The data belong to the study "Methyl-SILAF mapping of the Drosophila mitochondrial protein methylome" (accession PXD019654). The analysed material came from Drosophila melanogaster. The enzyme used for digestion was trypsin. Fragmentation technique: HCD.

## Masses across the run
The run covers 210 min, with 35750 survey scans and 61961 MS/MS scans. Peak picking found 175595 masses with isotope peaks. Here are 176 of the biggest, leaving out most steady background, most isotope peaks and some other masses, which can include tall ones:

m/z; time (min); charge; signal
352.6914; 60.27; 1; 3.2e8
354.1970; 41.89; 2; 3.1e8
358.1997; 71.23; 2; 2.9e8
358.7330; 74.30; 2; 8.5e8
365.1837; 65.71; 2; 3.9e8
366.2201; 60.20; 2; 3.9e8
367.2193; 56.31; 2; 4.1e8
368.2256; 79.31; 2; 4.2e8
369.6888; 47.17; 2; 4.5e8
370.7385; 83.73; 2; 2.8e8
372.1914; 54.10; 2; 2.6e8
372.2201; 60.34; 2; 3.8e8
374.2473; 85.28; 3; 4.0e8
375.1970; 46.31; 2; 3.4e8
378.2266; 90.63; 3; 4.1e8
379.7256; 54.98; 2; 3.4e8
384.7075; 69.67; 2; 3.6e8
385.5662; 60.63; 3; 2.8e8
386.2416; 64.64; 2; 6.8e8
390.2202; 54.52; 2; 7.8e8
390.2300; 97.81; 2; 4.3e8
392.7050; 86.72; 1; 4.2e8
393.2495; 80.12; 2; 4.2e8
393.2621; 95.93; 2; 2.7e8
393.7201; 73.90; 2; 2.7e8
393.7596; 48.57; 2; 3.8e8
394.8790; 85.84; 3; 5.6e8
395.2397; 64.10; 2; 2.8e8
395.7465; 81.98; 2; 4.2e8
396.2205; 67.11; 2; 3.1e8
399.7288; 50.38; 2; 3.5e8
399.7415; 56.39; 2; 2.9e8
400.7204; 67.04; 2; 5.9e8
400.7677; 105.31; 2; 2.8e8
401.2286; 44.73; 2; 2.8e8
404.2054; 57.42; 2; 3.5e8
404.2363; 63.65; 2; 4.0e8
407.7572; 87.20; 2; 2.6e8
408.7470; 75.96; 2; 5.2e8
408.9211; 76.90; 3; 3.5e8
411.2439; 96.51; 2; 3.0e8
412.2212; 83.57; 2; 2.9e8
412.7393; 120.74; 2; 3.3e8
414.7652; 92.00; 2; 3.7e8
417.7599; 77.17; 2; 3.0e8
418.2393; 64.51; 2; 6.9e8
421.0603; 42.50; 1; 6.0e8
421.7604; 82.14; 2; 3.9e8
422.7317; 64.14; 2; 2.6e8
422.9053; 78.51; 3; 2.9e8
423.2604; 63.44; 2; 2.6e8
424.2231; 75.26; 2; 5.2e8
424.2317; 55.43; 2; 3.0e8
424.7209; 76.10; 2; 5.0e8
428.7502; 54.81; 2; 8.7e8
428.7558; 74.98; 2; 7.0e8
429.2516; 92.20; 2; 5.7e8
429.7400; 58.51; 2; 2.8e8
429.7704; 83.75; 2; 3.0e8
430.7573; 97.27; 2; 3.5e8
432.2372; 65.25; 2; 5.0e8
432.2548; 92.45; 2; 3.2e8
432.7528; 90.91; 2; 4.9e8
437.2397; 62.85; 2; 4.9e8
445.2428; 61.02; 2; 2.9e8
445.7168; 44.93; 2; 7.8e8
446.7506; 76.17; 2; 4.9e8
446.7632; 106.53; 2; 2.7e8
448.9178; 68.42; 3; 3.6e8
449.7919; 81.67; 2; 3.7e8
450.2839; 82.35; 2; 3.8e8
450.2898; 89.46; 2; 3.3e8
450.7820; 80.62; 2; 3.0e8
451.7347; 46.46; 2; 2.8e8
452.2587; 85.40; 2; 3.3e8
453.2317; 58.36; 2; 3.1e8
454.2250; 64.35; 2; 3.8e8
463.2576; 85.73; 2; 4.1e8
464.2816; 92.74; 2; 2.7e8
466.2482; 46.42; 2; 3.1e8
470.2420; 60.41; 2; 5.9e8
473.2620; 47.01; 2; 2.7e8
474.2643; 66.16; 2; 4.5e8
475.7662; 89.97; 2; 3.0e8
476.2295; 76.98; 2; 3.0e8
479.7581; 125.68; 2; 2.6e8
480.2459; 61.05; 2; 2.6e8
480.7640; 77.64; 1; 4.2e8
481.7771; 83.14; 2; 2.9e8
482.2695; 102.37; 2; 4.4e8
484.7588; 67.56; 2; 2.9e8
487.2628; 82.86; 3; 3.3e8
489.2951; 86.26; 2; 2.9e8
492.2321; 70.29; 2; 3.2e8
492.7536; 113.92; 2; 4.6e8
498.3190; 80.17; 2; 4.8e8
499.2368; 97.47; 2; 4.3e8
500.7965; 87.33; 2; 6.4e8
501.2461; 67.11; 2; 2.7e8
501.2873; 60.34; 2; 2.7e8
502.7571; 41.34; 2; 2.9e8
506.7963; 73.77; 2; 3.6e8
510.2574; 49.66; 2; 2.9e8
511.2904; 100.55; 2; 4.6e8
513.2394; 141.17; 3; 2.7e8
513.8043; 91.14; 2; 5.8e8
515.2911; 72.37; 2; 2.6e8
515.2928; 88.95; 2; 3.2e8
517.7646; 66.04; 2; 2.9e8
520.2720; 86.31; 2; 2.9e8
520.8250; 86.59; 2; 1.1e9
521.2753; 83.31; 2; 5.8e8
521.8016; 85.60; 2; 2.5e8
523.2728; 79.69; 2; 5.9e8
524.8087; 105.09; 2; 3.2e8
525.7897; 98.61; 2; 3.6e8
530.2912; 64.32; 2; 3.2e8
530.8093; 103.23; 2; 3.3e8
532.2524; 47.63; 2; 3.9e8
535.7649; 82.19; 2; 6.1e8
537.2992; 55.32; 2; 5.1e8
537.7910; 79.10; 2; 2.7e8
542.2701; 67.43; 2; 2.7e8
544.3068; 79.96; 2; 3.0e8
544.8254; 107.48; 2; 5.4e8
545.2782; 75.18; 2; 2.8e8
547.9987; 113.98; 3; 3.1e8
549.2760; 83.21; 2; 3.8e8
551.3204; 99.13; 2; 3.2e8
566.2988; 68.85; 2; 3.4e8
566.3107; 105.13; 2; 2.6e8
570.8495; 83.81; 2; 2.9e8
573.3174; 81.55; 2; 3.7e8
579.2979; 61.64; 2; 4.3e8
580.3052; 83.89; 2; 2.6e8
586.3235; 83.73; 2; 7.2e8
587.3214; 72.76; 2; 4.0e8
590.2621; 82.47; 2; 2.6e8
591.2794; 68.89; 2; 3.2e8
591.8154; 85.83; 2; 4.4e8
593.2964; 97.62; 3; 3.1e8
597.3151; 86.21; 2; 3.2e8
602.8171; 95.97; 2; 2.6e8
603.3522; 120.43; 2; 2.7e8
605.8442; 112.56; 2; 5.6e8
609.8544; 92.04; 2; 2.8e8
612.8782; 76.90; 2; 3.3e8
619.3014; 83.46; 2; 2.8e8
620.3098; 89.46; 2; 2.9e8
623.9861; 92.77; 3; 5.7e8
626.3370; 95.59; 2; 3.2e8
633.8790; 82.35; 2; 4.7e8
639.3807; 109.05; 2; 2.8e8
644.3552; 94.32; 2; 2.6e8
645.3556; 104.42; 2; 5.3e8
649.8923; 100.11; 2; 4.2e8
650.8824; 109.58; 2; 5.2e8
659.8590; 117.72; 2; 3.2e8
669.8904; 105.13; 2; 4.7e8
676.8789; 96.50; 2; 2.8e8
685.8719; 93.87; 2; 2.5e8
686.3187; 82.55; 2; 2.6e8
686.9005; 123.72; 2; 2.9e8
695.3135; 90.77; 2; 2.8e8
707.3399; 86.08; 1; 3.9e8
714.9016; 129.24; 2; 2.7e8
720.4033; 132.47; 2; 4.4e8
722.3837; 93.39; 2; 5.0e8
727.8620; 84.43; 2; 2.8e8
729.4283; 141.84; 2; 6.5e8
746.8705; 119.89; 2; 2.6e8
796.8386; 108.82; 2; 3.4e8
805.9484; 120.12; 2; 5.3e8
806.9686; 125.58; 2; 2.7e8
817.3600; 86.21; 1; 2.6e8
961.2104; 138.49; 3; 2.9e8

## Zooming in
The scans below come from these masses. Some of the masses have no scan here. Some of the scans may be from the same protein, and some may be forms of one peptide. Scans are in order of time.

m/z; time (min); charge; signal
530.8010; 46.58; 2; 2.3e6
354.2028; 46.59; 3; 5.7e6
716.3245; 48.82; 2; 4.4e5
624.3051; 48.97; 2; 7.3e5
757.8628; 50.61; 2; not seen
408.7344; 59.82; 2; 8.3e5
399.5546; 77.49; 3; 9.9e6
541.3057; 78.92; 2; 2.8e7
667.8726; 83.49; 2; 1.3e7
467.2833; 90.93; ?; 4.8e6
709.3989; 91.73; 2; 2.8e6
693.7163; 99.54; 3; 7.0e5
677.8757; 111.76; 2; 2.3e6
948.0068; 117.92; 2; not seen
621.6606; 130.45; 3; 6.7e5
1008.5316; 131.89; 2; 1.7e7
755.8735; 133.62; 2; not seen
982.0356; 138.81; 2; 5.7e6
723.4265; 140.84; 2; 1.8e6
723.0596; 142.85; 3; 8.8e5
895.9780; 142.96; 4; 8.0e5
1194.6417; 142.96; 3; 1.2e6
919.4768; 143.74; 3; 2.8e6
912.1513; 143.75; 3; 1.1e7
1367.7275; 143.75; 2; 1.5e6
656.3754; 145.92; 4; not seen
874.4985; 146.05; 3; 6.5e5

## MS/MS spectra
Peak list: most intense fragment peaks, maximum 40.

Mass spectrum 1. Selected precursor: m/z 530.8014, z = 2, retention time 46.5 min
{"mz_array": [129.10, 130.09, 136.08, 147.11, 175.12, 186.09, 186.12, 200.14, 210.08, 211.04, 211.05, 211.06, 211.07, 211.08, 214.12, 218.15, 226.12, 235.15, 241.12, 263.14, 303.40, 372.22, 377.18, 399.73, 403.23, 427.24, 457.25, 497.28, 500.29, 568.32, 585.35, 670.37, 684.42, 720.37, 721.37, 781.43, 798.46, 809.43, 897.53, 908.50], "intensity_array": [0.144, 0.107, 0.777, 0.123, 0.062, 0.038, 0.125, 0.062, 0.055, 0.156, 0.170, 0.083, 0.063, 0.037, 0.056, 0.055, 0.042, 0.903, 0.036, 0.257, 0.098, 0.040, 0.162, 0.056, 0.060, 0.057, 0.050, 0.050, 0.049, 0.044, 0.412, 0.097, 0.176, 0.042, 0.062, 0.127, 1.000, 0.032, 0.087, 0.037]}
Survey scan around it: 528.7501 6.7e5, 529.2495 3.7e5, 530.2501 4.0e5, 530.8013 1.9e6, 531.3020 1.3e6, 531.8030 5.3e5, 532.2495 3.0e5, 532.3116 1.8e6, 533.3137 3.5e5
Putative peptide: YVNVGRPQK (confidence 0.99)
Source protein: IP11207p (TwdlX, Q8IR11)
Identified fragments: 129.10 -> y1-H2O | 130.09 -> y1-NH3 | 136.08 -> imm Y | 147.11 -> y1 | 186.12 -> int VN-CO | 214.12 -> int VN | 226.12 -> int PQ | 235.15 -> a2 | 263.14 -> b2 | 372.22 -> y3 | 377.18 -> b3 | 399.73 -> y7++ | 427.24 -> int NVGR | 568.32 -> y5-NH3 | 585.35 -> y5 | 684.42 -> y6 | 781.43 -> y7-NH3 | 798.46 -> y7 | 897.53 -> y8

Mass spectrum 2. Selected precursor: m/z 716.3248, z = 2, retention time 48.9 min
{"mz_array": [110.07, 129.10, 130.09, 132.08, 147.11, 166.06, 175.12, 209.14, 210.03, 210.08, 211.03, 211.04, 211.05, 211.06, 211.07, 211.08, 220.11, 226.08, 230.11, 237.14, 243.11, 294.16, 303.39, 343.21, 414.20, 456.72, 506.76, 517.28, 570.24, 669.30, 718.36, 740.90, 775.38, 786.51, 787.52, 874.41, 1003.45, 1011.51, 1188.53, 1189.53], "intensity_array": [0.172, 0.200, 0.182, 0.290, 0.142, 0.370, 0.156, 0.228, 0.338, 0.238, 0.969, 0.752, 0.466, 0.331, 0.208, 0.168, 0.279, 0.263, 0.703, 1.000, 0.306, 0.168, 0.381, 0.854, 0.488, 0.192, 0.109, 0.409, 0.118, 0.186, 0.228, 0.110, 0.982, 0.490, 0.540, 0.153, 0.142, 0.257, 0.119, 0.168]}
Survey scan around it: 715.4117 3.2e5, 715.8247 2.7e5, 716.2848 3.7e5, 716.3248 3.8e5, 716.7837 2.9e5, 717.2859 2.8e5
Putative peptide: NQNAEQDNPC[+57.0215]LK isolated at M+1 (confidence 0.90)
Source protein: Coiled-coil-helix-coiled-coil-helix domain-containing protein 7 (Dmel\CG4186, Q9VPC2)
Identified fragments: 129.10 -> y1-H2O | 130.09 -> y1-NH3 | 147.11 -> y1 | 226.08 -> b2-NH3 | 243.11 -> b2 | 517.28 -> y4 | 874.41 -> y7 | 1003.45 -> y8 | 1188.53 -> y10 | 1189.53 -> y10 M+1

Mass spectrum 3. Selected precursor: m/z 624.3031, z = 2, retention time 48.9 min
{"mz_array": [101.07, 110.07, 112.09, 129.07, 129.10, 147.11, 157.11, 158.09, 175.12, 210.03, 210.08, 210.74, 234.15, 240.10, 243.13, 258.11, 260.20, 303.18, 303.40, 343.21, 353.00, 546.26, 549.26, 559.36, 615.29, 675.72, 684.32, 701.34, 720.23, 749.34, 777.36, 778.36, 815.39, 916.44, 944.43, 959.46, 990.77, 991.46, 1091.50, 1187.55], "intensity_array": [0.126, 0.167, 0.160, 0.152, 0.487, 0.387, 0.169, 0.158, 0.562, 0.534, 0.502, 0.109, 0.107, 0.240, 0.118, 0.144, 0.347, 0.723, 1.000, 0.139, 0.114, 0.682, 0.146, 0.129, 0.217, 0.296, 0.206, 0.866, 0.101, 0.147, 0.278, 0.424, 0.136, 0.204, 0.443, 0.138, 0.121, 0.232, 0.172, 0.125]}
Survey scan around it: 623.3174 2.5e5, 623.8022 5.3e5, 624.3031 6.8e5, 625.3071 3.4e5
Putative peptide: RMNLADNEQR isolated at M+1 (confidence 0.99)
Source protein: ATP-binding cassette sub-family B member 6 (Hmt-1, Q9VF20)
Identified fragments: 101.07 -> imm Q | 112.09 -> imm R-NH3 | 157.11 -> y1-H2O | 158.09 -> y1-NH3 | 175.12 -> y1 | 303.18 -> y2 | 546.26 -> y4 | 615.29 -> precursor-NH3++ | 684.32 -> b6-NH3 | 701.34 -> b6 | 815.39 -> b7 | 916.44 -> a8 | 944.43 -> b8 | 959.46 -> y8

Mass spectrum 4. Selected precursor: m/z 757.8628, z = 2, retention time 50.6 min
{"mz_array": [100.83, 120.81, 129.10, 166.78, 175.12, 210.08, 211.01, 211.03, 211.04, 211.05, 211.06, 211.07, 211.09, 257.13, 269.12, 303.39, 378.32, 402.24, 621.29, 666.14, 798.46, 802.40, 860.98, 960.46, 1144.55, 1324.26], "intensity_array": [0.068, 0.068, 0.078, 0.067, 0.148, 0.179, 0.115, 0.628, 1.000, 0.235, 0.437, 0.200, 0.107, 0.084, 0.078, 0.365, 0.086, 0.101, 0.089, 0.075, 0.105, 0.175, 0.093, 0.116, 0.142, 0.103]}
Putative peptide: AGGAGGPSGTGTGGAHFR (confidence 0.90)
Source protein: ATP-binding cassette sub-family B member 6 (Hmt-1, Q9VF20)
Identified fragments: 175.12 -> y1 | 257.13 -> b4 | 621.29 -> y14-NH3++ | 802.40 -> y8 | 960.46 -> y10 | 1144.55 -> y12

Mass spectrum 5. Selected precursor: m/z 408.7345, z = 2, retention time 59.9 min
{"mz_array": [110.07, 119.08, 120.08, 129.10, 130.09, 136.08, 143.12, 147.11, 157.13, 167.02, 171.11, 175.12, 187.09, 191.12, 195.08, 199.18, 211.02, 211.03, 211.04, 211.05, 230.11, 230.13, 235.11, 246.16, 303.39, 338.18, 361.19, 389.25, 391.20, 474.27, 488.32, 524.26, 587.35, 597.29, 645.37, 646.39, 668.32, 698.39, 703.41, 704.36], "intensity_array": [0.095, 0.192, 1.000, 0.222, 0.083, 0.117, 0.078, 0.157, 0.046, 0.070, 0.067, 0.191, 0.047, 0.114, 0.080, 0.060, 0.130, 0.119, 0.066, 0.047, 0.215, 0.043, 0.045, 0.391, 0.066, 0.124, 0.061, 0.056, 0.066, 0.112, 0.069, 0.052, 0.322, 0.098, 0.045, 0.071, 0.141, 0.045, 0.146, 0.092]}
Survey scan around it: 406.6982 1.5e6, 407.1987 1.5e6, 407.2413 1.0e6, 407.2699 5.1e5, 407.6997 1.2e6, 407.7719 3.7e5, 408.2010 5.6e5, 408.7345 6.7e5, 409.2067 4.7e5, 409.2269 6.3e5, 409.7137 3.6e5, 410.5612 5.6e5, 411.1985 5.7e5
Putative peptide: TQILDAR (confidence 0.99)
Source protein: RT07901p (Dmel\CG13230, A1Z8F3)
Identified fragments: 175.12 -> y1 | 230.11 -> b2 | 246.16 -> y2 | 361.19 -> y3 | 474.27 -> y4 | 587.35 -> y5 | 698.39 -> y6-NH3

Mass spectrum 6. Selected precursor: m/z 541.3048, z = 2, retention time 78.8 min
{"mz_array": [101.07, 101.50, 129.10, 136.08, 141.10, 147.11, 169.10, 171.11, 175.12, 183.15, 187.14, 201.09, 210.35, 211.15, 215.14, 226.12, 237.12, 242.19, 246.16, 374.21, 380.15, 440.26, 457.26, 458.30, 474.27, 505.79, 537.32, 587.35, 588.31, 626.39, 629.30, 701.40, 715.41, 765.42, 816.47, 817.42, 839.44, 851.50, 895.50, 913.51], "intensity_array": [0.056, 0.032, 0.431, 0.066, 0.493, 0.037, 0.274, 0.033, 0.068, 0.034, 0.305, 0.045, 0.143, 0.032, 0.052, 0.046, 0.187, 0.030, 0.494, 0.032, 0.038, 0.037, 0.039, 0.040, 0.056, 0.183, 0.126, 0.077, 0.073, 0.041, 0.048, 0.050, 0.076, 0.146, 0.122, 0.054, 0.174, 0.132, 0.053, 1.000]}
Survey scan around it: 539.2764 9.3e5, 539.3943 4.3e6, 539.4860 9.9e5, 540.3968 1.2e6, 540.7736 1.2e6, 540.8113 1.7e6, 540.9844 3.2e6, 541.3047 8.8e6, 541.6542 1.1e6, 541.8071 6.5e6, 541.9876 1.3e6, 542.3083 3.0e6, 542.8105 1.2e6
Relative to scan 5, the neutral mass is about 265.14 Da heavier. Recurring here: scan 5's y1, y2, y4 and y5.
Putative peptide: APPTQILDAR (confidence 0.99)
Source protein: RT07901p (Dmel\CG13230, A1Z8F3)
Identified fragments: 101.07 -> imm Q | 141.10 -> a2 | 169.10 -> b2 | 175.12 -> y1 | 246.16 -> y2 | 457.26 -> y8++ | 474.27 -> y4 | 505.79 -> y9++ | 587.35 -> y5 | 715.41 -> y6 | 816.47 -> y7 | 895.50 -> y8-H2O | 913.51 -> y8

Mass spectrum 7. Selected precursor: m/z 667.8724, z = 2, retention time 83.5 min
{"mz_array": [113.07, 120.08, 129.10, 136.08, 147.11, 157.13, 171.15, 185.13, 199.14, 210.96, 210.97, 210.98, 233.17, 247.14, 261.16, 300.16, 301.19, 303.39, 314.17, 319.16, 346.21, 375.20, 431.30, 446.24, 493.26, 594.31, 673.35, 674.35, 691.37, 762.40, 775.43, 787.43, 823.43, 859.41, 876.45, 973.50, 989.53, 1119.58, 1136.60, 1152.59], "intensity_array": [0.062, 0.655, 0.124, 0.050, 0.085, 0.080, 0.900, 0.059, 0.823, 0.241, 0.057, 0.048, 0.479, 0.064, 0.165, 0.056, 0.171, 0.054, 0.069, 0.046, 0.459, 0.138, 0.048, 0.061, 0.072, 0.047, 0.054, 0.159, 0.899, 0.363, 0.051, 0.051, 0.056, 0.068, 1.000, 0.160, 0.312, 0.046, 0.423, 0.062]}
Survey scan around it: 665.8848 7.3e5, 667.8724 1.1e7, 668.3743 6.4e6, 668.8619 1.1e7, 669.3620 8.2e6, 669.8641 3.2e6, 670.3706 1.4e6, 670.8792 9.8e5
Putative peptide: VVFINAPTSTASK (confidence 0.99)
Source protein: IP11207p (TwdlX, Q8IR11)
Identified fragments: 120.08 -> imm F | 129.10 -> y1-H2O | 147.11 -> y1 | 171.15 -> a2 | 199.14 -> b2 | 233.17 -> int FI-CO | 247.14 -> int VF | 261.16 -> int FI | 346.21 -> b3 | 375.20 -> int FIN | 446.24 -> int FINA | 493.26 -> y5 | 594.31 -> y6 | 673.35 -> y7-H2O | 691.37 -> y7 | 762.40 -> y8 | 859.41 -> y9-NH3 | 876.45 -> y9 | 989.53 -> y10 | 1119.58 -> y11-NH3 | 1136.60 -> y11

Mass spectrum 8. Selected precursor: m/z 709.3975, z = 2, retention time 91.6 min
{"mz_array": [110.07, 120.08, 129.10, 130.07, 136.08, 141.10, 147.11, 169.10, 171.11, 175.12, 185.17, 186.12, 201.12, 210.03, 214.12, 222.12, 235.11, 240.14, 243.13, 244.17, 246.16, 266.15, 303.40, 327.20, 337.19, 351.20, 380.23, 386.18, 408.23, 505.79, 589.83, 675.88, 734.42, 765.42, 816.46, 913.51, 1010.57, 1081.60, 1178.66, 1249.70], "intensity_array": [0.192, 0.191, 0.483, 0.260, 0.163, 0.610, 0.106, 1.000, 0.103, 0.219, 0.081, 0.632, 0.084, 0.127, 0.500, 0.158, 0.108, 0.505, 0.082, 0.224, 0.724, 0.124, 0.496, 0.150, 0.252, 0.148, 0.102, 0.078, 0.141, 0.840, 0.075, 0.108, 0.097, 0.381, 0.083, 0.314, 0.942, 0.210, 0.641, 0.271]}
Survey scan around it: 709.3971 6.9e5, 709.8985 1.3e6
Relative to scan 6, the neutral mass is about 336.19 Da heavier. Shared peaks include scan 6's b2, y1, y2, y7, y8 and y9++.
Putative peptide: APAPAPPTQILDAR (confidence 0.99)
Source protein: RT07901p (Dmel\CG13230, A1Z8F3)
Identified fragments: 141.10 -> a2 | 169.10 -> b2 | 175.12 -> y1 | 222.12 -> b3-H2O | 240.14 -> b3 | 246.16 -> y2 | 266.15 -> int PAP | 337.19 -> b4 | 380.23 -> a5 | 408.23 -> b5 | 505.79 -> y9++ | 589.83 -> y11++ | 816.46 -> y7 | 913.51 -> y8 | 1010.57 -> y9 | 1081.60 -> y10 | 1178.66 -> y11 | 1249.70 -> y12

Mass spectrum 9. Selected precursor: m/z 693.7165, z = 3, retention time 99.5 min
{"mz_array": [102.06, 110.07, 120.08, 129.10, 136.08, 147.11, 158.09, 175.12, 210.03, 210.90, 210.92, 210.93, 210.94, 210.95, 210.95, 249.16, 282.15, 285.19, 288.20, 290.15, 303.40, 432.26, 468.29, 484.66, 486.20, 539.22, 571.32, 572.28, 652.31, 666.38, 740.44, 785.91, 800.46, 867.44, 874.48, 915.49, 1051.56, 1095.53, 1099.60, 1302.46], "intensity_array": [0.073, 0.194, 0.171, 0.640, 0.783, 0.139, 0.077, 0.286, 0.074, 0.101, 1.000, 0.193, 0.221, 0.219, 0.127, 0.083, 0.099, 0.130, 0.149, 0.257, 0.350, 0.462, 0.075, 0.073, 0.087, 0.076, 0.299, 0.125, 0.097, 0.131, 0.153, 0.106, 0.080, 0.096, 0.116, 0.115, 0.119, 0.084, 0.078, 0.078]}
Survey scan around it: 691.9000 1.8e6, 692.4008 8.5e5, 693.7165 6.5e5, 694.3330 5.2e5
Putative peptide: LGYEHPVAIALDTKGPEIR (confidence 0.99)
Source protein: Pyruvate kinase (Pyk, O62619)
Identified fragments: 102.06 -> imm E | 110.07 -> imm H | 136.08 -> imm Y | 158.09 -> y1-NH3 | 175.12 -> y1 | 288.20 -> y2 | 571.32 -> y5 | 740.44 -> y14++ | 800.46 -> y7 | 867.44 -> b8 | 915.49 -> y8 | 1051.56 -> b10 | 1099.60 -> y10

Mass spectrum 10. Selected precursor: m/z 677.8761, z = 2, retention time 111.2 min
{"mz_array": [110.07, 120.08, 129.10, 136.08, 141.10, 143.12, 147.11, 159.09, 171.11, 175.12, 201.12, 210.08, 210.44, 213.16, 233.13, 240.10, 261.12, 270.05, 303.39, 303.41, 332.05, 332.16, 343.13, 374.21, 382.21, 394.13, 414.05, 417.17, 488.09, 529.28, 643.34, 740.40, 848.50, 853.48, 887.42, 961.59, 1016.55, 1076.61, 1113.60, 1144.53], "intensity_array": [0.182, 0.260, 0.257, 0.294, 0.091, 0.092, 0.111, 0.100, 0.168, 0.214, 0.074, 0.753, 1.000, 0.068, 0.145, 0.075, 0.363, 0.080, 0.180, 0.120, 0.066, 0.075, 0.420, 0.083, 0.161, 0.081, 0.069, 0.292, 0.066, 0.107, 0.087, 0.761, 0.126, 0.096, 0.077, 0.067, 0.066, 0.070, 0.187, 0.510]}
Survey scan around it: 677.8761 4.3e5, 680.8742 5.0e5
Putative peptide: GIAPYLPPLEER (confidence 0.99)
Source protein: Coiled-coil-helix-coiled-coil-helix domain-containing protein 7 (Dmel\CG4186, Q9VPC2)
Identified fragments: 136.08 -> imm Y | 143.12 -> a2 | 171.11 -> b2 | 175.12 -> y1 | 332.16 -> int APY | 374.21 -> int PYL | 643.34 -> y5 | 740.40 -> y6 | 853.48 -> y7 | 1016.55 -> y8 | 1113.60 -> y9
Likely interfering peptide: YDDLGAYAIVVR, 2+, precursor 677.86. Ions: 394.13 -> b3 | 848.50 -> y8 | 961.59 -> y9 | 1076.61 -> y10

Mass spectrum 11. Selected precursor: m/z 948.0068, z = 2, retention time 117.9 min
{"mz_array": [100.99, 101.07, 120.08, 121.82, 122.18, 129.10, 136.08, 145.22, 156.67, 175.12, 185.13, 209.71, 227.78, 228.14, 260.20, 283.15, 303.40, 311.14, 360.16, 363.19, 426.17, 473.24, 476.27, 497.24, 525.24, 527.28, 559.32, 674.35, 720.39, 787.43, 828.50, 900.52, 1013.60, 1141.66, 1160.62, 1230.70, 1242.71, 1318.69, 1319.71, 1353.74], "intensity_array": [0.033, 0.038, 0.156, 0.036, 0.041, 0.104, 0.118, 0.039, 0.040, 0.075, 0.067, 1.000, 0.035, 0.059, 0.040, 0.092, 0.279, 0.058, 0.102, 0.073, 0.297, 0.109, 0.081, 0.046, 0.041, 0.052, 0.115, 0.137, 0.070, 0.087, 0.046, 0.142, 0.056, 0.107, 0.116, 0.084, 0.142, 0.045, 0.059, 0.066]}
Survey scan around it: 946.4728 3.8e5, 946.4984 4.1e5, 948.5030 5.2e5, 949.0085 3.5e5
Putative peptide: FYDVQTGAILIDGQNIK (confidence 0.99)
Source protein: ATP-binding cassette sub-family B member 6 (Hmt-1, Q9VF20)
Identified fragments: 101.07 -> imm Q | 120.08 -> imm F | 129.10 -> y1-H2O | 136.08 -> imm Y | 260.20 -> y2 | 283.15 -> a2 | 311.14 -> b2 | 426.17 -> b3 | 497.24 -> a4 | 525.24 -> b4 | 559.32 -> y5 | 674.35 -> y6 | 787.43 -> y7 | 900.52 -> y8 | 1013.60 -> y9 | 1141.66 -> y11 | 1242.71 -> y12 | 1353.74 -> y13-NH3

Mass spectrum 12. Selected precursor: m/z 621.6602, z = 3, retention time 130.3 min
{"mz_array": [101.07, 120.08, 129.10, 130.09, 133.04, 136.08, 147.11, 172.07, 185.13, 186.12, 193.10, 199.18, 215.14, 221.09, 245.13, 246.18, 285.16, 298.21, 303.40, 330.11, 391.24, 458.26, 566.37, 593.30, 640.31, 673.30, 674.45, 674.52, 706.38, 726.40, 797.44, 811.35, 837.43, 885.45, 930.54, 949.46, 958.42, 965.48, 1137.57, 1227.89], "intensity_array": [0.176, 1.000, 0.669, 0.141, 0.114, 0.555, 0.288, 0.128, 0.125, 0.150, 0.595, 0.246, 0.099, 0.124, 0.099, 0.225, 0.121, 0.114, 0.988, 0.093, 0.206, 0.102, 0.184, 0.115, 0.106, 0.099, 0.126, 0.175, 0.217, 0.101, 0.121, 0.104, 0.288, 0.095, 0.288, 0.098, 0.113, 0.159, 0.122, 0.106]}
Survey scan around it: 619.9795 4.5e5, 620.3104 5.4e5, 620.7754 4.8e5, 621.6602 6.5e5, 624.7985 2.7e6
Putative peptide: AGKPVIC[+57.0215]ATQMLESMVK (confidence 0.99)
Source protein: Pyruvate kinase (Pyk, O62619)
Identified fragments: 101.07 -> a2 | 129.10 -> y1-H2O | 130.09 -> y1-NH3 | 133.04 -> imm C(cam) | 147.11 -> y1 | 246.18 -> y2 | 566.37 -> b6 | 593.30 -> y5 | 706.38 -> y6 | 726.40 -> b7 | 797.44 -> b8 | 837.43 -> y7 | 965.48 -> y8 | 1137.57 -> y10

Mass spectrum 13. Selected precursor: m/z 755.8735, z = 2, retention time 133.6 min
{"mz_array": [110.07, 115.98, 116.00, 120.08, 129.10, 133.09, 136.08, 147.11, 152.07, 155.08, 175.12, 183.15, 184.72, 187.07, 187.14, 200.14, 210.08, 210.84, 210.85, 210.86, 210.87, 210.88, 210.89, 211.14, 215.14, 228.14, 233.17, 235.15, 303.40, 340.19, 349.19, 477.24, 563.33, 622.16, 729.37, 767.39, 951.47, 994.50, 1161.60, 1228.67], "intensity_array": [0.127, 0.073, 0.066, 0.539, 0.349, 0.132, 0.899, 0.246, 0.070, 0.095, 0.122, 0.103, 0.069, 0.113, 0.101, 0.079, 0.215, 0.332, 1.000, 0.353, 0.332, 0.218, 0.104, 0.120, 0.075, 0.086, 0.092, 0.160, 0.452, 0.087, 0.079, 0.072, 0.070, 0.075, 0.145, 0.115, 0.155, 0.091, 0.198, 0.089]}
Putative peptide: GEYPLEC[+57.0215]VLTMAK (confidence 0.85)
Source protein: Pyruvate kinase (Pyk, O62619)
Identified fragments: 129.10 -> y1-H2O | 136.08 -> imm Y | 147.11 -> y1 | 187.07 -> b2 | 200.14 -> y2-H2O | 340.19 -> int PLE | 349.19 -> y3 | 563.33 -> y5 | 951.47 -> y8 | 1161.60 -> y10

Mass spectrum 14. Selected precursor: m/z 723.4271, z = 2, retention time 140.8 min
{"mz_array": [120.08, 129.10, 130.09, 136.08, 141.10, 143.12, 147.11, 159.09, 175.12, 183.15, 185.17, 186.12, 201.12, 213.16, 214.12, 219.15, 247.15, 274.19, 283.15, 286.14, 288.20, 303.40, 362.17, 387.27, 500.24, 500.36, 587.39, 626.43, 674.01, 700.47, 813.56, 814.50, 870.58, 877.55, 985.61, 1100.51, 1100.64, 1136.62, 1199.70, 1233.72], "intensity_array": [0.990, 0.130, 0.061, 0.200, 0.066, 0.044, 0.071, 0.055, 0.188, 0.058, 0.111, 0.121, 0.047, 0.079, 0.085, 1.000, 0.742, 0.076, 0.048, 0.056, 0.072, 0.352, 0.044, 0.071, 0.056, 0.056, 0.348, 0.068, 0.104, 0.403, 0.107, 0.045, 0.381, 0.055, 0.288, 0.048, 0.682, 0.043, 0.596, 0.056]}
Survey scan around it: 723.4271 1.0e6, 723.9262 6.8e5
Putative peptide: VFVDDGLISLIVR (confidence 0.99)
Source protein: Pyruvate kinase (Pyk, O62619)
Identified fragments: 120.08 -> imm F | 175.12 -> y1 | 185.17 -> int IV-CO | 201.12 -> int IS | 213.16 -> int IV | 219.15 -> a2 | 247.15 -> b2 | 274.19 -> y2 | 286.14 -> int DGL | 362.17 -> int FVD | 387.27 -> y3 | 500.36 -> y4 | 587.39 -> y5 | 700.47 -> y6 | 813.56 -> y7 | 870.58 -> y8 | 985.61 -> y9 | 1100.64 -> y10 | 1199.70 -> y11

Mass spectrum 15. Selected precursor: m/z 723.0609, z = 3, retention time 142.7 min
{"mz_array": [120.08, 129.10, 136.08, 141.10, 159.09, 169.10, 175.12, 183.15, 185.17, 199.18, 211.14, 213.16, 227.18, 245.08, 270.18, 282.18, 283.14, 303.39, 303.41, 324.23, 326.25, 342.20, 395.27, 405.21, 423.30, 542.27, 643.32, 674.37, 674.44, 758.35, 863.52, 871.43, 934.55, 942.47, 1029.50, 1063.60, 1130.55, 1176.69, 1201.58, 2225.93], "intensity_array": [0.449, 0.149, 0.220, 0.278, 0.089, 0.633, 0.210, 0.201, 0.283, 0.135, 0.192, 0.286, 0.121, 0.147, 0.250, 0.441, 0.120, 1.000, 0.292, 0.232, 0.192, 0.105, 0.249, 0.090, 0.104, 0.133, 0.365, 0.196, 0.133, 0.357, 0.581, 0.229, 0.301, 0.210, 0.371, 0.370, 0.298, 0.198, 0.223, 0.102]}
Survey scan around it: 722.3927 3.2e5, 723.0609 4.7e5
Putative peptide: APIIVLLDEATSALDTHTER isolated at M+2 (confidence 0.99)
Source protein: ATP-binding cassette sub-family B member 6 (Hmt-1, Q9VF20)
Identified fragments: 141.10 -> a2 | 169.10 -> b2 | 175.12 -> y1 | 282.18 -> b3 | 324.23 -> int PII | 326.25 -> int IIV | 342.20 -> int LLD | 395.27 -> b4 | 405.21 -> y3 | 423.30 -> int PIIV | 542.27 -> y4 | 643.32 -> y5 | 758.35 -> y6 | 871.43 -> y7 | 942.47 -> y8 | 1029.50 -> y9 | 1130.55 -> y10 | 1201.58 -> y11

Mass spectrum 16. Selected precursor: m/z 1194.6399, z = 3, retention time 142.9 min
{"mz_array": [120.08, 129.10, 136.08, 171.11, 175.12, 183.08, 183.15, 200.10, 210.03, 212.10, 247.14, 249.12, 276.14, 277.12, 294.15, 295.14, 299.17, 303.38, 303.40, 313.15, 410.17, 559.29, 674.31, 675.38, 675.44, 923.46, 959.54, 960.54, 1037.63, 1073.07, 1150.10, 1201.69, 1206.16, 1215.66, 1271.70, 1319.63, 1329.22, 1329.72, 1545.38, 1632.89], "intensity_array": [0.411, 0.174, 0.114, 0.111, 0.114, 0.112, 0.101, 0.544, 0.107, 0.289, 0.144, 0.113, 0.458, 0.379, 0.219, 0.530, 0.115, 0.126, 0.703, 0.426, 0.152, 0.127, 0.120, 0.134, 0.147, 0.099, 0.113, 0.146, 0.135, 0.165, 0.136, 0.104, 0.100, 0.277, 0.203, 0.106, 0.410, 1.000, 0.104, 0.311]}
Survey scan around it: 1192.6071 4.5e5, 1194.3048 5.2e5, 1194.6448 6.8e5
Putative peptide: IIDAYNRIPGPSVVHPWEVATLIDPNTFVAQF isolated at M+2 (confidence 0.60)
Source protein: RT07901p (Dmel\CG13230, A1Z8F3), if the peptide is right
Identified fragments: 120.08 -> imm F | 136.08 -> imm Y | 276.14 -> y2-H2O | 277.12 -> y2-NH3 | 294.15 -> y2 | 295.14 -> int PNT-H2O | 299.17 -> int VAQ | 313.15 -> int PNT | 559.29 -> int PNTFV | 923.46 -> y8 | 959.54 -> b8 | 960.54 -> b8 M+1 | 1150.10 -> b21-NH3++ | 1206.16 -> b22-H2O++ | 1271.70 -> b23++ | 1329.22 -> b24++ | 1329.72 -> b24++ M+1 | 1632.89 -> b15

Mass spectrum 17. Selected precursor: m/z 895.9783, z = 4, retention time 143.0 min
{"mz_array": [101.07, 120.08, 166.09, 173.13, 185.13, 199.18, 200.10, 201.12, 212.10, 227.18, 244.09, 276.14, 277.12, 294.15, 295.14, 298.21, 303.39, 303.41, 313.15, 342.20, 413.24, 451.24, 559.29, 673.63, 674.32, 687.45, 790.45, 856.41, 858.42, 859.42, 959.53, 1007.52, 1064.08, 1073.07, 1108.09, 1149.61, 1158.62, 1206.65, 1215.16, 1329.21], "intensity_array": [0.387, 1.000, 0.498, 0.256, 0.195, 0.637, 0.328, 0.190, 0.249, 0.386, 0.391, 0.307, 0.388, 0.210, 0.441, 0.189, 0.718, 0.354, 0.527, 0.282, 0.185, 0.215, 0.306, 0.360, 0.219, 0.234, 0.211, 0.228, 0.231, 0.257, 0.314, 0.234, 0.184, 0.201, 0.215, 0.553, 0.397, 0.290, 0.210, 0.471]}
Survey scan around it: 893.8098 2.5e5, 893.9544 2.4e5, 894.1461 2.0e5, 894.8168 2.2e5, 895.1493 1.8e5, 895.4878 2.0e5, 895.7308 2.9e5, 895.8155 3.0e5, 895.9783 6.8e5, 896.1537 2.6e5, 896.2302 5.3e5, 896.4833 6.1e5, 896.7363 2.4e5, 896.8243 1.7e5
Putative peptide: IIDAYNRIPGPSVVHPWEVATLIDPNTFVAQF isolated at M+1 (confidence 0.85)
Source protein: RT07901p (Dmel\CG13230, A1Z8F3)
Identified fragments: 101.07 -> imm Q | 120.08 -> imm F | 166.09 -> y1 | 199.18 -> a2 | 200.10 -> int AQ | 212.10 -> int PN | 227.18 -> b2 | 276.14 -> y2-H2O | 277.12 -> y2-NH3 | 294.15 -> y2 | 295.14 -> int PNT-H2O | 313.15 -> int PNT | 342.20 -> b3 | 413.24 -> b4 | 559.29 -> int PNTFV | 959.53 -> b8 | 1108.09 -> b20++ | 1149.61 -> b21-H2O++ | 1158.62 -> b21++ | 1206.65 -> b22-NH3++ | 1215.16 -> b22++ | 1329.21 -> b24++

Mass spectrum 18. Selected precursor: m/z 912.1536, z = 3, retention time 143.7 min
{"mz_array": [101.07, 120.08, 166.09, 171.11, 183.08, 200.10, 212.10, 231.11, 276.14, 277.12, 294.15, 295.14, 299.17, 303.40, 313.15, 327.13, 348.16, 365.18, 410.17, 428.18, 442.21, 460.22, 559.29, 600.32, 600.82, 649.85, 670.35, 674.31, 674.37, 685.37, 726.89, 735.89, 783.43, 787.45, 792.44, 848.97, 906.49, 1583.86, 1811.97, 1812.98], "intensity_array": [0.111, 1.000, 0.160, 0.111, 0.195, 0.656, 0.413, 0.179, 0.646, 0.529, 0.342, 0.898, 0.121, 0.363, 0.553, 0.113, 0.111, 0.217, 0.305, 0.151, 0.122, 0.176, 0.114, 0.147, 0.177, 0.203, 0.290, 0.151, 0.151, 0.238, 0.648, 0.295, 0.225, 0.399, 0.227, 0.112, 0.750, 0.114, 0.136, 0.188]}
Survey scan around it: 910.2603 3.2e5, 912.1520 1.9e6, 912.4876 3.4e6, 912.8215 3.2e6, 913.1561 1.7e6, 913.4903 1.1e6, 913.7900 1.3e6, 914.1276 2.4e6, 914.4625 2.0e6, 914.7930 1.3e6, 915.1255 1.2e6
Putative peptide: IPGPSVVHPWEVATLIDPNTFVAQF (confidence 0.90)
Source protein: RT07901p (Dmel\CG13230, A1Z8F3)
Identified fragments: 101.07 -> imm Q | 120.08 -> imm F | 166.09 -> y1 | 171.11 -> int VA | 200.10 -> int AQ | 212.10 -> int PN | 276.14 -> y2-H2O | 277.12 -> y2-NH3 | 294.15 -> y2 | 295.14 -> int PNT-H2O | 299.17 -> int VAQ | 313.15 -> int PNT | 327.13 -> int DPN | 348.16 -> y3-NH3 | 365.18 -> y3 | 428.18 -> int DPNT | 460.22 -> int PNTF | 559.29 -> int PNTFV | 600.32 -> b11++ | 600.82 -> b11++ M+1 | 649.85 -> b12++ | 685.37 -> b13++ | 726.89 -> b14-H2O++ | 735.89 -> b14++ | 783.43 -> b15-H2O++ | 787.45 -> b8 | 792.44 -> b15++ | 848.97 -> b16++ | 906.49 -> b17++ | 1583.86 -> b15 | 1811.97 -> b17 | 1812.98 -> b17 M+1

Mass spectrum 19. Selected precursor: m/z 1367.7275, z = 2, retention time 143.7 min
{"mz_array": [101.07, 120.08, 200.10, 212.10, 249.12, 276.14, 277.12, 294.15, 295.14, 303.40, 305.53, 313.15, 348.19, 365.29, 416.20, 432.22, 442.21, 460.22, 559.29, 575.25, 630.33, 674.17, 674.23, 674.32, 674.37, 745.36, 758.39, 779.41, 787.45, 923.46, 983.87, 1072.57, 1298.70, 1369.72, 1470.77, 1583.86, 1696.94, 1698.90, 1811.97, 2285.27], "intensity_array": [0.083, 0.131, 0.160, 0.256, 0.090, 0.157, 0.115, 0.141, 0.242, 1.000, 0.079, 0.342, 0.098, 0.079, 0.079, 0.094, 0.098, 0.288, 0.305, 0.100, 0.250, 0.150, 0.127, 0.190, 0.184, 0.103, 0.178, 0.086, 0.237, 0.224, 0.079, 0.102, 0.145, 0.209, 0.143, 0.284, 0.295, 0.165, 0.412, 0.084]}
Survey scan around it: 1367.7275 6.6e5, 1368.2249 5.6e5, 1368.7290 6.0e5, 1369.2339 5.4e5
The same neutral mass as scan 18, at another charge and at about the same time. Recurring here: that scan's b8, b15, b17 and y2.
Putative peptide: IPGPSVVHPWEVATLIDPNTFVAQF (confidence 0.90)
Source protein: RT07901p (Dmel\CG13230, A1Z8F3)
Identified fragments: 101.07 -> imm Q | 120.08 -> imm F | 276.14 -> y2-H2O | 277.12 -> y2-NH3 | 294.15 -> y2 | 295.14 -> int PNT-H2O | 313.15 -> int PNT | 348.19 -> int TFV | 460.22 -> int PNTF | 559.29 -> int PNTFV | 630.33 -> int PNTFVA | 787.45 -> b8 | 923.46 -> y8 | 1298.70 -> b12 | 1369.72 -> b13 | 1470.77 -> b14 | 1583.86 -> b15 | 1696.94 -> b16 | 1811.97 -> b17

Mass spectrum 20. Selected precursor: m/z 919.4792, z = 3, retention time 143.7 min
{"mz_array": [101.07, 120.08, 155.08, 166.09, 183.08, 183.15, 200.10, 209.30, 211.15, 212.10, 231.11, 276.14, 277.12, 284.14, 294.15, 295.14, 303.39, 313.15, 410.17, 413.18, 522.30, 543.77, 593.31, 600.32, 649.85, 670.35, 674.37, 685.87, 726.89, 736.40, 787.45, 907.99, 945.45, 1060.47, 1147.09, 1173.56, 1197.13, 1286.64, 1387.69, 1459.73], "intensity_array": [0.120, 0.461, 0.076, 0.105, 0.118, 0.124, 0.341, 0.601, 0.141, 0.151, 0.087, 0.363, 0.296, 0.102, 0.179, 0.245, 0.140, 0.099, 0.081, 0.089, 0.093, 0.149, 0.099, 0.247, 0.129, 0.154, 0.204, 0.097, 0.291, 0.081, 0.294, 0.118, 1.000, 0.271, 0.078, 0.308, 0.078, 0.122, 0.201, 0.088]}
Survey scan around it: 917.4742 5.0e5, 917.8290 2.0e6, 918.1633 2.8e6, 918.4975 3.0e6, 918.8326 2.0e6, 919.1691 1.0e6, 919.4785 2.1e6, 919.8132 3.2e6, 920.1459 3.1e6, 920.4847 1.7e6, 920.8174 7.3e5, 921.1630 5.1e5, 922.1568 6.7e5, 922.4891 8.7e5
Putative peptide: IPGPSVVHPWEVATLIDPNTFVAQF plus a sodium ion in place of a proton (+21.982 Da), site not determined (confidence 0.40)
Source protein: RT07901p (Dmel\CG13230, A1Z8F3), if the peptide is right
Identified fragments: 101.07 -> imm Q | 120.08 -> imm F | 155.08 -> int PG | 166.09 -> y1 | 183.15 -> a2 | 200.10 -> int AQ | 211.15 -> b2 | 212.10 -> int PN | 276.14 -> y2-H2O | 277.12 -> y2-NH3 | 284.14 -> int PW | 294.15 -> y2 | 295.14 -> int PNT-H2O | 313.15 -> int PNT | 413.18 -> int PWE | 600.32 -> b11++ | 649.85 -> b12++ | 726.89 -> b14-H2O++ | 787.45 -> b8 | 1060.47 -> y9 | 1147.09 -> b21++ | 1173.56 -> y10 | 1286.64 -> y11 | 1387.69 -> y12

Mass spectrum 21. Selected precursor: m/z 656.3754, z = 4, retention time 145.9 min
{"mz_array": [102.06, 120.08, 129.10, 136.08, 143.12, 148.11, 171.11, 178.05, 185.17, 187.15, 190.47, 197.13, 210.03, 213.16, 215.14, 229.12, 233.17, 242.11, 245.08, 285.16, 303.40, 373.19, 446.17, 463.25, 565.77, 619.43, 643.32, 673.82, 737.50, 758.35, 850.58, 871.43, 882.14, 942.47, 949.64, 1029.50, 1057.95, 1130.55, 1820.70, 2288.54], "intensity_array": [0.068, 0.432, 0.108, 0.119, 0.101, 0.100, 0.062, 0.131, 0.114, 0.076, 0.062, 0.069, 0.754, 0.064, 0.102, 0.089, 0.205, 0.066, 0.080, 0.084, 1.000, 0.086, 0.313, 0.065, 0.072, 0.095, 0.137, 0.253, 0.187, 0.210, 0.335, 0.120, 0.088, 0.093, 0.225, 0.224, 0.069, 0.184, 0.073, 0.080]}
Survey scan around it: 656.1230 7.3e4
Putative peptide: TLLKAPIIVLLDEATSALDTHTER isolated at M+2 (confidence 0.90)
Source protein: ATP-binding cassette sub-family B member 6 (Hmt-1, Q9VF20)
Identified fragments: 102.06 -> imm E | 187.15 -> a2 | 197.13 -> b2-H2O | 215.14 -> b2 | 565.77 -> y10++ | 643.32 -> y5 | 737.50 -> b7 | 758.35 -> y6 | 850.58 -> b8 | 871.43 -> y7 | 942.47 -> y8 | 949.64 -> b9 | 1029.50 -> y9 | 1130.55 -> y10

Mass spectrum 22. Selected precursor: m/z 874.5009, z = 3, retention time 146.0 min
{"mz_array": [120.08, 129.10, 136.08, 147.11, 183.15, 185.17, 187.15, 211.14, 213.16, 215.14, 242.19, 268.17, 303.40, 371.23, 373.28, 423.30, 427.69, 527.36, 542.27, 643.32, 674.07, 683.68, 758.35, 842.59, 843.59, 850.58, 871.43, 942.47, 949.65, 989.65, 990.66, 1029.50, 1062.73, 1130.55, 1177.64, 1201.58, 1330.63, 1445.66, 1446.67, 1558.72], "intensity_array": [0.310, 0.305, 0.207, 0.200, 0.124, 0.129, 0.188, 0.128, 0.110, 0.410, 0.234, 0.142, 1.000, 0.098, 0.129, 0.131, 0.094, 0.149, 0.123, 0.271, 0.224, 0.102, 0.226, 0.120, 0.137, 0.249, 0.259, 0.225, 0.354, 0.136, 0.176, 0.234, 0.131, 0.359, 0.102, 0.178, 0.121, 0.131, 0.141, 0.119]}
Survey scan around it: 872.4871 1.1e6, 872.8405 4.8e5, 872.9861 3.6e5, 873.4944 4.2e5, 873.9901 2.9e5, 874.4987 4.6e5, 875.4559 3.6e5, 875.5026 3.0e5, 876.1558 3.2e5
Putative peptide: TLLKAPIIVLLDEATSALDTHTER isolated at M+1 (confidence 0.99)
Source protein: ATP-binding cassette sub-family B member 6 (Hmt-1, Q9VF20)
Identified fragments: 183.15 -> int PI-CO | 185.17 -> int IV-CO | 187.15 -> a2 | 211.14 -> int PI | 213.16 -> int IV | 215.14 -> b2 | 242.19 -> int LK | 423.30 -> int PIIV | 527.36 -> b5 | 542.27 -> y4 | 643.32 -> y5 | 758.35 -> y6 | 850.58 -> b8 | 871.43 -> y7 | 942.47 -> y8 | 949.65 -> b9 | 1029.50 -> y9 | 1062.73 -> b10 | 1130.55 -> y10 | 1201.58 -> y11 | 1330.63 -> y12 | 1445.66 -> y13 | 1446.67 -> y13 M+1

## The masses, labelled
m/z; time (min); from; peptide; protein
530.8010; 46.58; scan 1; YVNVGRPQK; TwdlX
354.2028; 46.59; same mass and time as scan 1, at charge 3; YVNVGRPQK; TwdlX
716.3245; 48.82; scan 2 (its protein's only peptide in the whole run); NQNAEQDNPC[+57.0215]LK isolated at M+1; Coiled-coil-helix-coiled-coil-helix domain-containing protein 7 (Q9VPC2) (rests on one peptide)
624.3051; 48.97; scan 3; RMNLADNEQR isolated at M+1; Hmt-1
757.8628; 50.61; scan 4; AGGAGGPSGTGTGGAHFR; Hmt-1
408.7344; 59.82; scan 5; TQILDAR; RT07901p (A1Z8F3)
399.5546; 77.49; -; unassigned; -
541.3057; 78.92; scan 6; APPTQILDAR; RT07901p (A1Z8F3)
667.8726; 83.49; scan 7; VVFINAPTSTASK; TwdlX
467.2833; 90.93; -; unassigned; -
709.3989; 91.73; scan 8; APAPAPPTQILDAR; RT07901p (A1Z8F3)
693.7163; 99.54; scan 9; LGYEHPVAIALDTKGPEIR; Pyk
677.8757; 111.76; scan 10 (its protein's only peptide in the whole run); GIAPYLPPLEER; Coiled-coil-helix-coiled-coil-helix domain-containing protein 7 (Q9VPC2) (rests on one peptide)
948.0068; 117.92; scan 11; FYDVQTGAILIDGQNIK; Hmt-1
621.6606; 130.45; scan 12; AGKPVIC[+57.0215]ATQMLESMVK; Pyk
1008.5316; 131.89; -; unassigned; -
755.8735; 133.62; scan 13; GEYPLEC[+57.0215]VLTMAK; Pyk
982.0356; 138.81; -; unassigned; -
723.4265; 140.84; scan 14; VFVDDGLISLIVR; Pyk
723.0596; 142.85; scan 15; APIIVLLDEATSALDTHTER isolated at M+2; Hmt-1
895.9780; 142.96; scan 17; IIDAYNRIPGPSVVHPWEVATLIDPNTFVAQF isolated at M+1; RT07901p (A1Z8F3)
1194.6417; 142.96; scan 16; IIDAYNRIPGPSVVHPWEVATLIDPNTFVAQF isolated at M+2 (uncertain); RT07901p (A1Z8F3), if the peptide is right
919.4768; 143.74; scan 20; IPGPSVVHPWEVATLIDPNTFVAQF plus a sodium ion in place of a proton (+21.982 Da), site not determined (only a guess); RT07901p (A1Z8F3), if the peptide is right
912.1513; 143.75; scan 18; IPGPSVVHPWEVATLIDPNTFVAQF; RT07901p (A1Z8F3)
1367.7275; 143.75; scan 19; IPGPSVVHPWEVATLIDPNTFVAQF; RT07901p (A1Z8F3)
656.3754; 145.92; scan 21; TLLKAPIIVLLDEATSALDTHTER isolated at M+2; Hmt-1
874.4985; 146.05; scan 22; TLLKAPIIVLLDEATSALDTHTER isolated at M+1; Hmt-1

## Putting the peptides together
- Scans 1 and 7: 2 peptides of IP11207p (TwdlX, Q8IR11). These scans cover residues 168-176 and 180-192 of its 346 residues.
- Scans 2 and 10: 2 peptides of Coiled-coil-helix-coiled-coil-helix domain-containing protein 7 (Dmel\CG4186, Q9VPC2). These scans cover residues 4-15 and 59-70 of its 85 residues.
- Scans 3, 4, 11, 15, 21 and 22: 5 peptides of ATP-binding cassette sub-family B member 6 (Hmt-1, Q9VF20). These scans cover residues 426-435, 625-641, 726-749 and 840-857 of its 866 residues.
- Scans 5, 6, 8, 17, 18 and 19: 5 peptides of RT07901p (Dmel\CG13230, A1Z8F3). These scans cover residues 22-35 and 41-72 of its 72 residues. Scans 16 and 20 may belong here too.
- Scans 9, 12, 13 and 14: 4 peptides of Pyruvate kinase (Pyk, O62619). These scans cover residues 105-123, 177-189, 323-339 and 371-383 of its 533 residues.